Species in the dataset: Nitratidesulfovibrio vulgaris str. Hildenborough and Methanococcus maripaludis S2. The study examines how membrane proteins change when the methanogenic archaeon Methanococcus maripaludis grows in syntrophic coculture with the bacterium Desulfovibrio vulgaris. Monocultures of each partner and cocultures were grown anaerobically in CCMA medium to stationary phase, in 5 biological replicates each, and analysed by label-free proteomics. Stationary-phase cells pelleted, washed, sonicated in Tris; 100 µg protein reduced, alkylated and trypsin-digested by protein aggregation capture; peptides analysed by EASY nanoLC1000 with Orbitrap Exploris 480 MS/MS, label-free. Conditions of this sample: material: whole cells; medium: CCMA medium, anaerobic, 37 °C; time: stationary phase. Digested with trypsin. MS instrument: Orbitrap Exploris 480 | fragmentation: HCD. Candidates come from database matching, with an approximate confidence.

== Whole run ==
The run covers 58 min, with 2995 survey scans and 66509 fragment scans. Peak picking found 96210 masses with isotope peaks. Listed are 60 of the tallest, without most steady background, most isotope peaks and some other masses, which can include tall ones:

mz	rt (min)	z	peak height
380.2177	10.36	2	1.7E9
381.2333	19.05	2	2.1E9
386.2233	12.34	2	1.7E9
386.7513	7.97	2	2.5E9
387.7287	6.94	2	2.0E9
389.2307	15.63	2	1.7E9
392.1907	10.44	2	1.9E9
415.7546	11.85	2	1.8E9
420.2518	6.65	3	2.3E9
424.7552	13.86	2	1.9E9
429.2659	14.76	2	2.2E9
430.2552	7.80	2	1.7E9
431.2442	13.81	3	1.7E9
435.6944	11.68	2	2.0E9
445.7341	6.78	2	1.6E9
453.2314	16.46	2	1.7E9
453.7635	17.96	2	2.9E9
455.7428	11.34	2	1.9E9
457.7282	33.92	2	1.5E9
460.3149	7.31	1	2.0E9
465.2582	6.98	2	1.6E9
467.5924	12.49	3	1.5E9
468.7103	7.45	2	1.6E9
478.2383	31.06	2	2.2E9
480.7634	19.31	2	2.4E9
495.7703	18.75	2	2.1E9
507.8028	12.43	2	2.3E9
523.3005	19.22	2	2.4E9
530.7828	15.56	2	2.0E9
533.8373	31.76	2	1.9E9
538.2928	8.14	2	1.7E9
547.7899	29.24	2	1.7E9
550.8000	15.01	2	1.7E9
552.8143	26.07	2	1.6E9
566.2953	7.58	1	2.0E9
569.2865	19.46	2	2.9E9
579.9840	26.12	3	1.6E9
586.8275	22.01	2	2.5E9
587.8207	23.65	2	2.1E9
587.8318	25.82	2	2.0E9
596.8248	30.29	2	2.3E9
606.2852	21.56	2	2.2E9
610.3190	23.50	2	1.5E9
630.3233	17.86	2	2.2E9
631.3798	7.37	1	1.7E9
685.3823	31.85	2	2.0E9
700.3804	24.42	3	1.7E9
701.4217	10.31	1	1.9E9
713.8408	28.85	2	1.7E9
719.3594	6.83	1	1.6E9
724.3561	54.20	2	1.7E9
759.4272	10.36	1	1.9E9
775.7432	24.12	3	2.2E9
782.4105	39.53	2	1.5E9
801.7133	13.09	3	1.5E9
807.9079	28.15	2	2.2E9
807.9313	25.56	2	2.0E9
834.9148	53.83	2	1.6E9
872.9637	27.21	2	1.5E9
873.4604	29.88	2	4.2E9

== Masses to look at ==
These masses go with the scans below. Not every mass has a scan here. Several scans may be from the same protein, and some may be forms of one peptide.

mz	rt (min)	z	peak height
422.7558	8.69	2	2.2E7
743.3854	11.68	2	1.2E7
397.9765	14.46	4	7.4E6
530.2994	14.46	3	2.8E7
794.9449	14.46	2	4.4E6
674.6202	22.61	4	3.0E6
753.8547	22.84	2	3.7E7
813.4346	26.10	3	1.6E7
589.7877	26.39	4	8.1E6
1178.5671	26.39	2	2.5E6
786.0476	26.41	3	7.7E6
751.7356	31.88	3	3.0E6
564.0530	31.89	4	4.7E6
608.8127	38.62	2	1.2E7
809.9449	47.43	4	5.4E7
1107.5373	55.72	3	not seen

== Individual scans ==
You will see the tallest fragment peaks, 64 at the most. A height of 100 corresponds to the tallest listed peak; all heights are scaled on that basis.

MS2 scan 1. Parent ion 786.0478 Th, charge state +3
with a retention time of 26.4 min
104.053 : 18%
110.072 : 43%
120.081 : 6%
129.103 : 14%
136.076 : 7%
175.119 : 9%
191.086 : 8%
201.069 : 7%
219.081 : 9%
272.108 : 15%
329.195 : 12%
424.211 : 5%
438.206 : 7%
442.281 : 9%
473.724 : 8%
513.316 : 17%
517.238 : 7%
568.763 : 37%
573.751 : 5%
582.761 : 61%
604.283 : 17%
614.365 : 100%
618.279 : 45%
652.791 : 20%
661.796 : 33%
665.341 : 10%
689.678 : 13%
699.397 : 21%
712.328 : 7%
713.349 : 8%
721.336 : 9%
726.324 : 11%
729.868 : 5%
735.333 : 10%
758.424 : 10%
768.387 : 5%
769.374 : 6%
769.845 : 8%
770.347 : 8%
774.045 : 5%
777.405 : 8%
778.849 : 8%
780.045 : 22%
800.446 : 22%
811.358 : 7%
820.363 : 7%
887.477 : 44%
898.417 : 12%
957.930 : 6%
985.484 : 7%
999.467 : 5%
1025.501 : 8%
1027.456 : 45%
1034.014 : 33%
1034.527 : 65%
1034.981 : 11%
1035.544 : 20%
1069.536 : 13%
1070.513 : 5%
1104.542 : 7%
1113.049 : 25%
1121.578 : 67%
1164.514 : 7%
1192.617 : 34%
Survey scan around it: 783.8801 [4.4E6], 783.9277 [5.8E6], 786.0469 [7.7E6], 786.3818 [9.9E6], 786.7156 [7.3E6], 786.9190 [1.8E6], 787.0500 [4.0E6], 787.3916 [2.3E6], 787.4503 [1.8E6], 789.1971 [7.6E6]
What each peak is:
- y1 +R, 175.119
- y3 +GP, 329.195
- y4 +L, 442.281
- y5 +A, 513.316
- y6 +W, 699.397
- y7 +T, 800.446
- y8 +S, 887.477
- y10 +SF, 1121.578
- y11 +A, 1192.617
- y12++ +H, 665.341
- y13++ +E, 729.868
- y17++, 985.484
- y18++ +P, 1034.014
- y18+++, 689.678
- y19++ +A, 1069.536
- y20++ +S, 1113.049
- b2 +MS, 219.081
- b7, 769.374
- b8 +E, 898.417
- b9 +E, 1027.456
- b10 +H, 1164.514
- b10++, 582.761
- b11++ +A, 618.279
- b12++ +S, 661.796
- b13++ +F, 735.333
- b14++ +S, 778.849
- b17++ +TWA, 957.930
- y10-NH3, 1104.542
- y18-NH3++, 1025.501
- b2-H2O, 201.069
- b3-H2O, 272.108
- b10-H2O++, 573.751
- b12-H2O++, 652.791
- b13-H2O++, 726.324
- b14-H2O++, 769.845
- b15-H2O++, 820.363
- a2, 191.086
- a9, 999.467
- precursor-H2O+++, 780.045
- imm(M), 104.053
- imm(H), 110.072
- imm(F), 120.081
- b14-H2O++ iso1, 770.347
Shortlist:
* MSAPPREEEHASFSTWALGPR, probability 0.99
From: DUF4139 domain-containing protein (DVU_0631, Q72EE7, Nitratidesulfovibrio vulgaris)

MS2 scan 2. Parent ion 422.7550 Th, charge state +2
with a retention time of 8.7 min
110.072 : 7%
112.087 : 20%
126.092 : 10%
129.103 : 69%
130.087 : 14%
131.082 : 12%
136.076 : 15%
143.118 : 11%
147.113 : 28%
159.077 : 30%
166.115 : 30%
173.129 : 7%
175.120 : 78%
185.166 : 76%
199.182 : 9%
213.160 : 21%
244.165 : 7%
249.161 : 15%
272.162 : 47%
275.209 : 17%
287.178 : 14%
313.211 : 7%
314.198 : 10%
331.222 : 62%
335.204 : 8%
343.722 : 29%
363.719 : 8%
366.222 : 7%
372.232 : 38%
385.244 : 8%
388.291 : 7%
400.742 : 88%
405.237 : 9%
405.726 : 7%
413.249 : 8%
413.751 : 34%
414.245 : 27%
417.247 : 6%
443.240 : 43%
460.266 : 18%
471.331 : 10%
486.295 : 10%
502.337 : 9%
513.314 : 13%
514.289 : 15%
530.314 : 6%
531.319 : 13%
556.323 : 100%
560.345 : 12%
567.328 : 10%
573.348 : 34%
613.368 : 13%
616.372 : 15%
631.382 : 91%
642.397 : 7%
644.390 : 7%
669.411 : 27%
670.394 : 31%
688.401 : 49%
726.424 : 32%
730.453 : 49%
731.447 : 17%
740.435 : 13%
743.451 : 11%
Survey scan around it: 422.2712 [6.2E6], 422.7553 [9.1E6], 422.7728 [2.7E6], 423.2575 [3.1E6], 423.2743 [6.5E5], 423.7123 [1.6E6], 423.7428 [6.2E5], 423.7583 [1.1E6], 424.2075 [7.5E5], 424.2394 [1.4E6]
What each peak is:
- y1 +R, 175.120
- y2 +R, 331.222
- y3 +E, 460.266
- y4 +I, 573.348
- y4++, 287.178
- y5++ +I, 343.722
- y6 +G, 743.451
- y6++, 372.232
- b2 +TG, 159.077
- b3 +I, 272.162
- b4 +I, 385.244
- b5 +E, 514.289
- b6 +R, 670.394
- y2-H2O, 313.211
- y2-NH3, 314.198
- y3-NH3, 443.240
- y4-NH3, 556.323
- y5-NH3, 669.411
- y5-NH3++, 335.204
- y6-NH3, 726.424
- y6-NH3++, 363.719
- a2, 131.082
- a3, 244.165
- a5, 486.295
- a6, 642.397
- precursor-H2O++, 413.751
- precursor-NH3++, 414.245
- imm(R-NH3), 112.087
Shortlist:
* TGIIERR, probability 0.99
From: DUF4139 domain-containing protein (DVU_0631, Q72EE7, Nitratidesulfovibrio vulgaris)

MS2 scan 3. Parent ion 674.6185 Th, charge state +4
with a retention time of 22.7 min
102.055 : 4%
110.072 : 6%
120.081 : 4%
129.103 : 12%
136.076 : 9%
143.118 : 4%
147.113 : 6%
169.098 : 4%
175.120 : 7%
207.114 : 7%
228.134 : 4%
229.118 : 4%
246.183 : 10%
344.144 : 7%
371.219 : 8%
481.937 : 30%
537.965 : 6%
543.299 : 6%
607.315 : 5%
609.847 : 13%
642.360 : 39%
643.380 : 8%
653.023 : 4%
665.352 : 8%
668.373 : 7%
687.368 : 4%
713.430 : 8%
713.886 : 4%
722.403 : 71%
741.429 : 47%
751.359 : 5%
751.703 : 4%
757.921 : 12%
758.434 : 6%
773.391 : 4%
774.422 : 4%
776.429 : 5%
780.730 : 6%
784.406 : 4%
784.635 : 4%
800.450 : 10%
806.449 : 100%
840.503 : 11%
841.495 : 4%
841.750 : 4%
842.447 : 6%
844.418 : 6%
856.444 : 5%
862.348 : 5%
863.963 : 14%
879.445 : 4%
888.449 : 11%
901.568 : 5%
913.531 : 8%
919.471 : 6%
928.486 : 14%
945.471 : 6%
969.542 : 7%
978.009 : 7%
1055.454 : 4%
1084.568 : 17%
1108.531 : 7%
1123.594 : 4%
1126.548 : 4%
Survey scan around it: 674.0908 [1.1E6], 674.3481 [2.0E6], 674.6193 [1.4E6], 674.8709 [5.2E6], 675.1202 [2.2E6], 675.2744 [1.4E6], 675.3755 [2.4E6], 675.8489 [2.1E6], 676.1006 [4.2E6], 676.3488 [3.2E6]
What each peak is:
- y1 +R, 175.120
- y8, 901.568
- y11++ +TTD, 609.847
- y13++ +PQ, 722.403
- y13+++, 481.937
- y14++ +A, 757.921
- y15++ +P, 806.449
- y15+++, 537.965
- y16++ +D, 863.963
- y17++ +E, 928.486
- y18++ +V, 978.009
- b6, 642.360
- b7 +V, 741.429
- b7++, 371.219
- b8 +V, 840.503
- b9 +E, 969.542
- b10 +D, 1084.568
- y13-NH3++, 713.886
- y17-H2O++, 919.471
- a7, 713.430
- internal PA, 169.098
- internal VE, 229.118
- imm(E), 102.055
Shortlist:
* TRDVAVVVEDPAPQTTDTAVTVVRR, probability 0.90
From: DUF4139 domain-containing protein (DVU_0631, Q72EE7, Nitratidesulfovibrio vulgaris)

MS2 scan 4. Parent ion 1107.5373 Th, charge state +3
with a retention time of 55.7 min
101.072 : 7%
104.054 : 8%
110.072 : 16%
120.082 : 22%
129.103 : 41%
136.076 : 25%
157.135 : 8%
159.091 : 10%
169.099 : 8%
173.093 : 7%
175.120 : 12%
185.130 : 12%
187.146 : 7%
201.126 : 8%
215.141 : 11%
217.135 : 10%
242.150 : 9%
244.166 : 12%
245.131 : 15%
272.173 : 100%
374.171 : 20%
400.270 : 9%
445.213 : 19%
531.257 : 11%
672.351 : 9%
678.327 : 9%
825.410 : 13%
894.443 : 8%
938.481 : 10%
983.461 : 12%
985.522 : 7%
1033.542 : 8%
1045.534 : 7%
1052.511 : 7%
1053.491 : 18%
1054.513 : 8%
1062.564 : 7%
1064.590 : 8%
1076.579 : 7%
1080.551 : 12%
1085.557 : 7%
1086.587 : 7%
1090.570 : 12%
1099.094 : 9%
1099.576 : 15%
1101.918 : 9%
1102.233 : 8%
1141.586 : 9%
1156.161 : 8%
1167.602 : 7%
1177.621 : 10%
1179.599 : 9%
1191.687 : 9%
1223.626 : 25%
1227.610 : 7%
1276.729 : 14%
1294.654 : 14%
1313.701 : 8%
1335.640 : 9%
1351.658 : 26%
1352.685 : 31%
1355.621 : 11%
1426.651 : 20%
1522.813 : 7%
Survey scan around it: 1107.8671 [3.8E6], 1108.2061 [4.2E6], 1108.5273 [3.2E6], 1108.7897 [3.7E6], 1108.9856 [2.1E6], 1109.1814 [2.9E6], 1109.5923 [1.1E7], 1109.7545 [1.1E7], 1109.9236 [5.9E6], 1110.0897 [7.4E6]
What each peak is:
- y1 +R, 175.120
- y2 +P, 272.173
- y5 +GSD, 531.257
- y6 +F, 678.327
- y8 +IF, 938.481
- y11 +GLD, 1223.626
- y12 +A, 1294.654
- y13 +G, 1351.658
- b10, 983.461
- b14, 1355.621
- b15 +A, 1426.651
- internal AGL, 242.150
- internal PFE, 374.171
- internal EAPF, 445.213
- imm(M), 104.054
- imm(H), 110.072
- imm(F), 120.082
Shortlist:
* GMAMHLVDGASVGEAPFEAVGAGLDIFFGSDPR, probability 0.90
From: DUF4139 domain-containing protein (DVU_0631, Q72EE7, Nitratidesulfovibrio vulgaris)

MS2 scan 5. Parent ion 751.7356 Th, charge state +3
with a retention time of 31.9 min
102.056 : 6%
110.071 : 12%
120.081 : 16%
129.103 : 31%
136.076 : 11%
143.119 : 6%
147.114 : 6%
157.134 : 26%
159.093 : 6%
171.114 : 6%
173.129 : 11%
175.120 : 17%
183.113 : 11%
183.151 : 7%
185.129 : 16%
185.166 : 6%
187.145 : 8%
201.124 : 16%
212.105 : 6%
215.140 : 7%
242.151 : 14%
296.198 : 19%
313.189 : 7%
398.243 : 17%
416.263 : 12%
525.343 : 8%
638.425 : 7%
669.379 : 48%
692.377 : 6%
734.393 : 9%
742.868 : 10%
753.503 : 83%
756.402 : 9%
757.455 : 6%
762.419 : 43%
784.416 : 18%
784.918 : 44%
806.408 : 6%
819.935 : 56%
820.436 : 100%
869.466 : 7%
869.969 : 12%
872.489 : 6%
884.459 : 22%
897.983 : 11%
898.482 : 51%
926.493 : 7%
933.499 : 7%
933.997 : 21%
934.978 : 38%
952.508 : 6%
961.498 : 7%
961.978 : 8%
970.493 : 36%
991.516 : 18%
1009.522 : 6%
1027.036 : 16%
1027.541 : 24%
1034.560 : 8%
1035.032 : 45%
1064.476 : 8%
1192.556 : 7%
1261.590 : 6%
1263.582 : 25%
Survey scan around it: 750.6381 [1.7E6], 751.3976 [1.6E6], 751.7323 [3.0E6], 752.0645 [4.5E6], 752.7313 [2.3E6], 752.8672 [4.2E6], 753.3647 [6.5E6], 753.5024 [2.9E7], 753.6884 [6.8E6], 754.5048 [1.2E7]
What each peak is:
- y1 +R, 175.120
- y12++, 669.379
- y13++ +W, 762.419
- y14++ +D, 819.935
- y15++ +E, 884.459
- y16++ +T, 934.978
- y17++ +A, 970.493
- y18++ +L, 1027.036
- b2 +VT, 201.124
- y17-H2O++, 961.498
- y17-NH3++, 961.978
- b2-H2O, 183.113
- b3-H2O, 296.198
- a2, 173.129
- imm(E), 102.056
- imm(H), 110.071
- imm(F), 120.081
- imm(W), 159.093
- y14++ iso1, 820.436
- y18++ iso1, 1027.541
Shortlist:
* VTLATEDWPATFAHTIRPAR, probability 0.90
From: DUF4139 domain-containing protein (DVU_0631, Q72EE7, Nitratidesulfovibrio vulgaris)

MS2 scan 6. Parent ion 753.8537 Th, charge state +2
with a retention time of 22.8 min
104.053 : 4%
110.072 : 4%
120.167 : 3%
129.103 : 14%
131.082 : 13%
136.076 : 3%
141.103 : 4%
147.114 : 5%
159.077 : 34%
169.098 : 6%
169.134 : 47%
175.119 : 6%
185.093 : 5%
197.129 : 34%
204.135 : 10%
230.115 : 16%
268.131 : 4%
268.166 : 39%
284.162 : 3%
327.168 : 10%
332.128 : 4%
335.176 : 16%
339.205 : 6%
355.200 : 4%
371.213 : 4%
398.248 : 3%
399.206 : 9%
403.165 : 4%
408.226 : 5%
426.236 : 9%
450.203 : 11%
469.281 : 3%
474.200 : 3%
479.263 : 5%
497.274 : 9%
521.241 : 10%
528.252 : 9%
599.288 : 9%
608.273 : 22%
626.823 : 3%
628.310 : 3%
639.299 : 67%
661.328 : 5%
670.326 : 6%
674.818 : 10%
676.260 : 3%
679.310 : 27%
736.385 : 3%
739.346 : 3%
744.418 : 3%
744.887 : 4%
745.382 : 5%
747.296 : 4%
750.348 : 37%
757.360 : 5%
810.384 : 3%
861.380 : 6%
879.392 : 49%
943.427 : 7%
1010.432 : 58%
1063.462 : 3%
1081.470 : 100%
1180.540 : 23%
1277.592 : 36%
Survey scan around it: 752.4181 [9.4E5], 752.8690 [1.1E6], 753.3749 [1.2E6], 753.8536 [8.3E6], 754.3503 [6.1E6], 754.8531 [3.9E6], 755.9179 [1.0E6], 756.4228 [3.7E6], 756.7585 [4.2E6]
What each peak is:
- y1 +K, 147.114
- y2 +G, 204.135
- y3 +M, 335.176
- y4 +D, 450.203
- y5 +A, 521.241
- y6 +S, 608.273
- y7 +A, 679.310
- y8 +A, 750.348
- y9 +E, 879.392
- y10 +M, 1010.432
- y11 +A, 1081.470
- y12 +V, 1180.540
- y13 +P, 1277.592
- y13++, 639.299
- y14++ +A, 674.818
- b2 +SA, 159.077
- b3 +A, 230.115
- b4 +P, 327.168
- b5 +V, 426.236
- b6 +A, 497.274
- b7 +M, 628.310
- b8 +E, 757.360
- y1-H2O, 129.103
- y9-H2O, 861.380
- y11-H2O, 1063.462
- b5-H2O, 408.226
- b6-H2O, 479.263
- b8-H2O, 739.346
- b9-H2O, 810.384
- a2, 131.082
- a6, 469.281
- internal AP-CO, 141.103
- internal AP, 169.098
- internal PV-CO, 169.134
- internal PV, 197.129
- internal APV, 268.166
- internal AME, 332.128
- internal AAPV, 339.205
- internal PVAM, 399.206
- internal AMEA, 403.165
- internal PVAME, 528.252
- internal PVAMEA, 599.288
- imm(M), 104.053
Shortlist:
* SAAPVAMEAASADMGK, probability 0.99
From: DUF4139 domain-containing protein (DVU_0631, Q72EE7, Nitratidesulfovibrio vulgaris)

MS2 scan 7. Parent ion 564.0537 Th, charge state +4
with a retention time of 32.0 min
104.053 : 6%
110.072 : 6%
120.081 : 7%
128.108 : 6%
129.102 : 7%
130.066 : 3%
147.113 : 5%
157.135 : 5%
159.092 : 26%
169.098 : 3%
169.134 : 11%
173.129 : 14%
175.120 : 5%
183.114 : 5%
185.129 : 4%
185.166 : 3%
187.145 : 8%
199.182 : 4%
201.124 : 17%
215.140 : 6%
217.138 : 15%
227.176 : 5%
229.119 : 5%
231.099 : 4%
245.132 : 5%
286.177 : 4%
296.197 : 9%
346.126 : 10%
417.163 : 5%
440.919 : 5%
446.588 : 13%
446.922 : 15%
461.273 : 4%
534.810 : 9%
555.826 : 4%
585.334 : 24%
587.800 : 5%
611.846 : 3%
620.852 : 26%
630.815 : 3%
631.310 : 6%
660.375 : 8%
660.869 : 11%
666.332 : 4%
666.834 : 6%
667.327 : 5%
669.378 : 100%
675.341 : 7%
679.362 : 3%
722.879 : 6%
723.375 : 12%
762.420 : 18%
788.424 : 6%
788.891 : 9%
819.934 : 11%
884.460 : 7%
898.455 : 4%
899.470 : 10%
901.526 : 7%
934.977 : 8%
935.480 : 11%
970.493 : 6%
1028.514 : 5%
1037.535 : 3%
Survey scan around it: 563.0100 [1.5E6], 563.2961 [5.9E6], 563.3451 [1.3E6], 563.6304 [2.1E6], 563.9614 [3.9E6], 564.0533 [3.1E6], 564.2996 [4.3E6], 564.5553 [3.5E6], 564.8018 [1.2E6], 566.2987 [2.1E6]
The same neutral mass as scan 5, at another charge and at about the same time. The peaks in common include that scan's b2, y1, y12++, y13++, y14++, y15++, y16++ and y17++.
What each peak is:
- y1 +R, 175.120
- y8++, 461.273
- y9++ +F, 534.810
- y10++ +T, 585.334
- y11++ +A, 620.852
- y12++ +P, 669.378
- y12+++, 446.588
- y13++ +W, 762.420
- y14++ +D, 819.934
- y15++ +E, 884.460
- y16++ +T, 934.977
- y17++ +A, 970.493
- b2 +VT, 201.124
- y11-H2O++, 611.846
- y12-H2O++, 660.375
- y12-NH3++, 660.869
- b2-H2O, 183.114
- b3-H2O, 296.197
- a2, 173.129
- internal LA-CO, 157.135
- internal PA, 169.098
- internal LA, 185.129
- internal TL-CO, 187.145
- internal TL, 215.140
- internal TE, 231.099
- internal TLA, 286.177
- internal TED, 346.126
- internal ATED, 417.163
- imm(H), 110.072
- imm(F), 120.081
- imm(W), 159.092
- y12+++ iso1, 446.922
- y16++ iso1, 935.480
Shortlist:
* VTLATEDWPATFAHTIRPAR, probability 0.99
From: DUF4139 domain-containing protein (DVU_0631, Q72EE7, Nitratidesulfovibrio vulgaris)

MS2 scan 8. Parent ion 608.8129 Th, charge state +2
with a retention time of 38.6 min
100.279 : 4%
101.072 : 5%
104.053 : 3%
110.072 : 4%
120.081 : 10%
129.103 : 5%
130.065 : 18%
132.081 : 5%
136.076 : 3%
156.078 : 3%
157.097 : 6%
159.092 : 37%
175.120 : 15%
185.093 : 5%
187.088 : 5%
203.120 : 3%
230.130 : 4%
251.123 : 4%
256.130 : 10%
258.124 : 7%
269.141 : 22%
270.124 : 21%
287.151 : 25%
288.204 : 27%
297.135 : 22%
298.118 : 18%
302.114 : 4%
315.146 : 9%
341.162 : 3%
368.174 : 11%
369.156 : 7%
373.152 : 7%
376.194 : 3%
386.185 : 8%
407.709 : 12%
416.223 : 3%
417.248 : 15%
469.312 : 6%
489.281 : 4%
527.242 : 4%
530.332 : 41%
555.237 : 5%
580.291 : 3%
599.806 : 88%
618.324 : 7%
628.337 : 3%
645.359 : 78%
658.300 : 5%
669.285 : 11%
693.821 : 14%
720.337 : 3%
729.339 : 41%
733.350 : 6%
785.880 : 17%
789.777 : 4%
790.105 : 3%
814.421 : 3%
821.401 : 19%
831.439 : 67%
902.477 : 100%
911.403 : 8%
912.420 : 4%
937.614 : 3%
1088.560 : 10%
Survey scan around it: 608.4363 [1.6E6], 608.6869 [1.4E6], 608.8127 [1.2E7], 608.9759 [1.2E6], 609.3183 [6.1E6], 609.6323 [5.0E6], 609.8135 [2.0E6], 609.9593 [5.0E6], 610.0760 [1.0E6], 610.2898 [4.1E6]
What each peak is:
- y1 +R, 175.120
- y2 +I, 288.204
- y3 +E, 417.248
- y4 +I, 530.332
- y5 +D, 645.359
- y6 +W, 831.439
- y6++, 416.223
- y7 +A, 902.477
- y8 +W, 1088.560
- b2 +QW, 315.146
- b3 +A, 386.185
- y5-NH3, 628.337
- y6-NH3++, 407.709
- b2-H2O, 297.135
- b2-NH3, 298.118
- b3-H2O, 368.174
- b3-NH3, 369.156
- b4-NH3, 555.237
- b5-H2O, 669.285
- b7-H2O, 911.403
- a1, 101.072
- a2, 287.151
- precursor-H2O++, 599.806
- internal WA-CO, 230.130
- internal WA, 258.124
- internal WD, 302.114
- internal AWD, 373.152
- imm(W), 159.092
Shortlist:
* QWAWDIEIR, probability 0.99
From: DUF4139 domain-containing protein (DVU_0631, Q72EE7, Nitratidesulfovibrio vulgaris)

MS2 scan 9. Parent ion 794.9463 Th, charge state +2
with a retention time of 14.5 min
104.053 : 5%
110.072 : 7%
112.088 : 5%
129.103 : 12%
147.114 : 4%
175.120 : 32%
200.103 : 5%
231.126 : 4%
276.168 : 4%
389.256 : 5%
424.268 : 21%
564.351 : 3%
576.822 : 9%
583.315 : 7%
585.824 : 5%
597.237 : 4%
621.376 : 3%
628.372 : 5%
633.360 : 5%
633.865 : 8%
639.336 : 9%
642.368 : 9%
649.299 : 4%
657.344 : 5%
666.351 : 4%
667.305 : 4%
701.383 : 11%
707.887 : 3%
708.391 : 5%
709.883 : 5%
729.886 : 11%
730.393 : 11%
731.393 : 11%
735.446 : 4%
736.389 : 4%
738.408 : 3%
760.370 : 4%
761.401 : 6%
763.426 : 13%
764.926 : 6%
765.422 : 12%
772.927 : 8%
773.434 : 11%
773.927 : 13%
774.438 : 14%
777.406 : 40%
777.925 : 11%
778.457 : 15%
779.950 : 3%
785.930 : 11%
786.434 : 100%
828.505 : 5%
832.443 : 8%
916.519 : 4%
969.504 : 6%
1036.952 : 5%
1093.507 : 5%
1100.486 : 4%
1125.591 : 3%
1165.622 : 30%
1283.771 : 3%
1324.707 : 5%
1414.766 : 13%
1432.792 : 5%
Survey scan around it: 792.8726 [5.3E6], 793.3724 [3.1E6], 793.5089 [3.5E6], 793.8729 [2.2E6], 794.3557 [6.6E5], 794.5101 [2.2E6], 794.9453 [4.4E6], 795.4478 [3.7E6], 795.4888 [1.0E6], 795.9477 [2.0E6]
What each peak is:
- y1 +R, 175.120
- y7, 761.401
- y8 +A, 832.443
- y9 +H, 969.504
- y11 +PV, 1165.622
- y11++, 583.315
- y13++ +PR, 709.883
- y14++ +G, 738.408
- b4, 424.268
- b12++, 585.824
- b13++ +L, 642.368
- b14 +M, 1414.766
- b14++, 707.887
- y6-NH3, 657.344
- y13-NH3++, 701.383
- y14-NH3++, 729.886
- b12-H2O++, 576.822
- b13-H2O++, 633.360
- precursor-H2O++, 785.930
- precursor-NH3++, 786.434
- imm(M), 104.053
- imm(H), 110.072
- imm(R-NH3), 112.088
- b13-H2O++ iso1, 633.865
- b14++ iso1, 708.391
- y14-NH3++ iso1, 730.393
Shortlist:
* IGPRPVHASGPTLMR, probability 0.99
From: DUF4139 domain-containing protein (DVU_0631, Q72EE7, Nitratidesulfovibrio vulgaris)

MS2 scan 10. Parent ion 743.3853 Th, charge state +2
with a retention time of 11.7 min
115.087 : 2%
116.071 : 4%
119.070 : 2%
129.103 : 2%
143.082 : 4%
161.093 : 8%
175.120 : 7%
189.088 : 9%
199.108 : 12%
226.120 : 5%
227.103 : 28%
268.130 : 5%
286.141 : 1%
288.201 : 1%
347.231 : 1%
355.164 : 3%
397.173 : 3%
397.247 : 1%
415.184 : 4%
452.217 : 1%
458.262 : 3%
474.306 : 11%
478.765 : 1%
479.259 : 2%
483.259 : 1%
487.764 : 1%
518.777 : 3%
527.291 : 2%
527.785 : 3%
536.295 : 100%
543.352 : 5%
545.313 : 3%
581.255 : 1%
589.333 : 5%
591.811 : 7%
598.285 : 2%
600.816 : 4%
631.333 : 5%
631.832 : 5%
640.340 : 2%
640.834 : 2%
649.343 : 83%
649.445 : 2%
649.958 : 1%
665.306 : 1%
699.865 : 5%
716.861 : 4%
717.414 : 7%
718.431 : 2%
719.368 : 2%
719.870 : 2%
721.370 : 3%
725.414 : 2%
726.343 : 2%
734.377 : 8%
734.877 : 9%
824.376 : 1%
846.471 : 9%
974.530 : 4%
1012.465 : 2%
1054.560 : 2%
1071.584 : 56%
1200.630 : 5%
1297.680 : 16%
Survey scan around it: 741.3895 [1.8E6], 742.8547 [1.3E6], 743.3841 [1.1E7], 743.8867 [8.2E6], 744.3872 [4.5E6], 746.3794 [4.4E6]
What each peak is:
- y1 +R, 175.120
- y2 +L, 288.201
- y4 +SV, 474.306
- y5 +D, 589.333
- y7 +EK, 846.471
- y8 +Q, 974.530
- y8++, 487.764
- y9 +P, 1071.584
- y9++, 536.295
- y10 +E, 1200.630
- y10++, 600.816
- y11 +P, 1297.680
- y11++, 649.343
- y12++ +T, 699.865
- b2 +ST, 189.088
- b3 +P, 286.141
- b4 +E, 415.184
- b9, 1012.465
- y8-H2O++, 478.765
- y8-NH3++, 479.259
- y9-NH3, 1054.560
- y9-H2O++, 527.291
- y9-NH3++, 527.785
- y10-H2O++, 591.811
- y11-H2O++, 640.340
- y11-NH3++, 640.834
- b3-H2O, 268.130
- b4-H2O, 397.173
- a2, 161.093
- precursor-H2O++, 734.377
- precursor-NH3++, 734.877
- internal TP, 199.108
- internal PQ, 226.120
- internal PE, 227.103
- internal EPQ, 355.164
- internal PEPQ, 452.217
- internal PQEK, 483.259
- internal PEPQE, 581.255
- internal PQEKD, 598.285
Shortlist:
* STPEPQEKDSVLR, probability 0.99
From: DUF4139 domain-containing protein (DVU_0631, Q72EE7, Nitratidesulfovibrio vulgaris)

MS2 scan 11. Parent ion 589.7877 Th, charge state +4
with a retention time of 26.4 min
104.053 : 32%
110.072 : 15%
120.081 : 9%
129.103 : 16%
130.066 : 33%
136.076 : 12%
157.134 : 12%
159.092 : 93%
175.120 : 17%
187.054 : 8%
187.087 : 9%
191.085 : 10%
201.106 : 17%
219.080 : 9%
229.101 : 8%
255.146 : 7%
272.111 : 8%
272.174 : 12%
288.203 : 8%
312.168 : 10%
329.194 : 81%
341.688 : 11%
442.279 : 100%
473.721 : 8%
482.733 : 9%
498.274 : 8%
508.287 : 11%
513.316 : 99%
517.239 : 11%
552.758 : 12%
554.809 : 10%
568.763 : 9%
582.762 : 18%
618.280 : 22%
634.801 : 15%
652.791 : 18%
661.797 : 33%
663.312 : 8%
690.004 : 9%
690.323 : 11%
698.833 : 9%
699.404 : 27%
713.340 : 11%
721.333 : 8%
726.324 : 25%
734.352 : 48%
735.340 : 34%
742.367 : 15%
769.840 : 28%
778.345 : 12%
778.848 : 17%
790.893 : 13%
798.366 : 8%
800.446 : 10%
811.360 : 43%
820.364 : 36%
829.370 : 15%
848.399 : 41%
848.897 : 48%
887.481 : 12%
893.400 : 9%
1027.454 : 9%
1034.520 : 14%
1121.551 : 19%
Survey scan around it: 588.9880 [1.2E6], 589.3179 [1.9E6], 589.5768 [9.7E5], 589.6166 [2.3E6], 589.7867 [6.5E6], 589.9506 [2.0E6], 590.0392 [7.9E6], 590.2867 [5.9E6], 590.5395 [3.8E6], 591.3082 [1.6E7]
The same neutral mass as scan 1, in a different charge state and at about the same time. Recurring here: that scan's b14++, y1, y3, y4, y5, y6, y7 and y8.
What each peak is:
- y1 +R, 175.120
- y2 +P, 272.174
- y3 +G, 329.194
- y4 +L, 442.279
- y5 +A, 513.316
- y6 +W, 699.404
- y7 +T, 800.446
- y8 +S, 887.481
- y20+++, 742.367
- b2 +MS, 219.080
- b9, 1027.454
- b10++ +H, 582.762
- b11++ +A, 618.280
- b12++ +S, 661.797
- b13++ +F, 735.340
- b14++ +S, 778.848
- b15++ +T, 829.370
- y2-NH3, 255.146
- y3-NH3, 312.168
- y6-NH3++, 341.688
- b3-H2O, 272.111
- b12-H2O++, 652.791
- b13-H2O++, 726.324
- b14-H2O++, 769.840
- b15-H2O++, 820.364
- a2, 191.085
- imm(M), 104.053
- imm(H), 110.072
- imm(F), 120.081
- imm(W), 159.092
Shortlist:
* MSAPPREEEHASFSTWALGPR, probability 0.99
From: DUF4139 domain-containing protein (DVU_0631, Q72EE7, Nitratidesulfovibrio vulgaris)

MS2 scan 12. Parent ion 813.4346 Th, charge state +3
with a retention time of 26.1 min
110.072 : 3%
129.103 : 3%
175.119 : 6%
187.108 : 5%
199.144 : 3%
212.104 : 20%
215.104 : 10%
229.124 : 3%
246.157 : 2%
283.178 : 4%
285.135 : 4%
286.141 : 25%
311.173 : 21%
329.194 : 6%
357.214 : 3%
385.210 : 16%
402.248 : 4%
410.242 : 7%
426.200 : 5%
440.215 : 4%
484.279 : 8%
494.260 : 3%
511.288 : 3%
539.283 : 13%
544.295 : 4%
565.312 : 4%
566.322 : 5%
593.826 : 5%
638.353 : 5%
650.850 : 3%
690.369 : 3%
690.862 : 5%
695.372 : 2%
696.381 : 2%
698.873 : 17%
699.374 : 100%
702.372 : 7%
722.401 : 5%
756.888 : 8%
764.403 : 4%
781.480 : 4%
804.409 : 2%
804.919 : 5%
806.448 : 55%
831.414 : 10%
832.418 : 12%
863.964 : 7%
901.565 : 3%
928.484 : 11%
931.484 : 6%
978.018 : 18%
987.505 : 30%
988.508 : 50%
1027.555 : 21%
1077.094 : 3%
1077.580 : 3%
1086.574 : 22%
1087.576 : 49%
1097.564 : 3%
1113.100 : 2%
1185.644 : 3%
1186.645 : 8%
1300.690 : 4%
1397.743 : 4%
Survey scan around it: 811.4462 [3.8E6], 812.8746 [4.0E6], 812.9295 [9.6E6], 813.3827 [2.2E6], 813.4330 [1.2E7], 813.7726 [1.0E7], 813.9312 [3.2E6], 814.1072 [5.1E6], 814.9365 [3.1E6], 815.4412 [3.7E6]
Relative to scan 3, this peptide measures about 257.16 Da lighter. Shared peaks include scan 3's y1, y8, y13++, y15++, y16++, y17++ and y18++.
What each peak is:
- y1 +R, 175.119
- y8, 901.565
- y13++, 722.401
- y15++ +PA, 806.448
- y16++ +D, 863.964
- y17++ +E, 928.484
- y18++ +V, 978.018
- y19++ +V, 1027.555
- y20++ +V, 1077.094
- b2 +DV, 215.104
- b3 +A, 286.141
- b4 +V, 385.210
- b5 +V, 484.279
- a2, 187.108
- a4, 357.214
Shortlist:
* DVAVVVEDPAPQTTDTAVTVVRR, probability 0.90
From: DUF4139 domain-containing protein (DVU_0631, Q72EE7, Nitratidesulfovibrio vulgaris)

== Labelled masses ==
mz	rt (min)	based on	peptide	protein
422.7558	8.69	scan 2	TGIIERR	DUF4139 domain-containing protein (Q72EE7)
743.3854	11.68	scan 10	STPEPQEKDSVLR	DUF4139 domain-containing protein (Q72EE7)
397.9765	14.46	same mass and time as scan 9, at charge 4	IGPRPVHASGPTLMR	DUF4139 domain-containing protein (Q72EE7)
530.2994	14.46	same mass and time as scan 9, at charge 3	IGPRPVHASGPTLMR	DUF4139 domain-containing protein (Q72EE7)
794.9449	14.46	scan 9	IGPRPVHASGPTLMR	DUF4139 domain-containing protein (Q72EE7)
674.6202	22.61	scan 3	TRDVAVVVEDPAPQTTDTAVTVVRR	DUF4139 domain-containing protein (Q72EE7)
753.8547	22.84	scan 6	SAAPVAMEAASADMGK	DUF4139 domain-containing protein (Q72EE7)
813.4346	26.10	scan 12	DVAVVVEDPAPQTTDTAVTVVRR	DUF4139 domain-containing protein (Q72EE7)
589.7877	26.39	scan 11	MSAPPREEEHASFSTWALGPR	DUF4139 domain-containing protein (Q72EE7)
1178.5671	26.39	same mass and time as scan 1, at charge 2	MSAPPREEEHASFSTWALGPR	DUF4139 domain-containing protein (Q72EE7)
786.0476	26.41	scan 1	MSAPPREEEHASFSTWALGPR	DUF4139 domain-containing protein (Q72EE7)
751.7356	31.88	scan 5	VTLATEDWPATFAHTIRPAR	DUF4139 domain-containing protein (Q72EE7)
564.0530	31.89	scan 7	VTLATEDWPATFAHTIRPAR	DUF4139 domain-containing protein (Q72EE7)
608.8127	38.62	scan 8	QWAWDIEIR	DUF4139 domain-containing protein (Q72EE7)
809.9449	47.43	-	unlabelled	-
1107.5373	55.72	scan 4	GMAMHLVDGASVGEAPFEAVGAGLDIFFGSDPR	DUF4139 domain-containing protein (Q72EE7)

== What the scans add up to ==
- Scans 1, 2, 3, 4, 5, 6, 7, 8, 9, 10, 11 and 12: 10 peptides of DUF4139 domain-containing protein (DVU_0631, Q72EE7, Nitratidesulfovibrio vulgaris). These scans cover residues 283-334, 344-363, 384-416, 431-437, 441-449 and 453-490 of its 521 residues.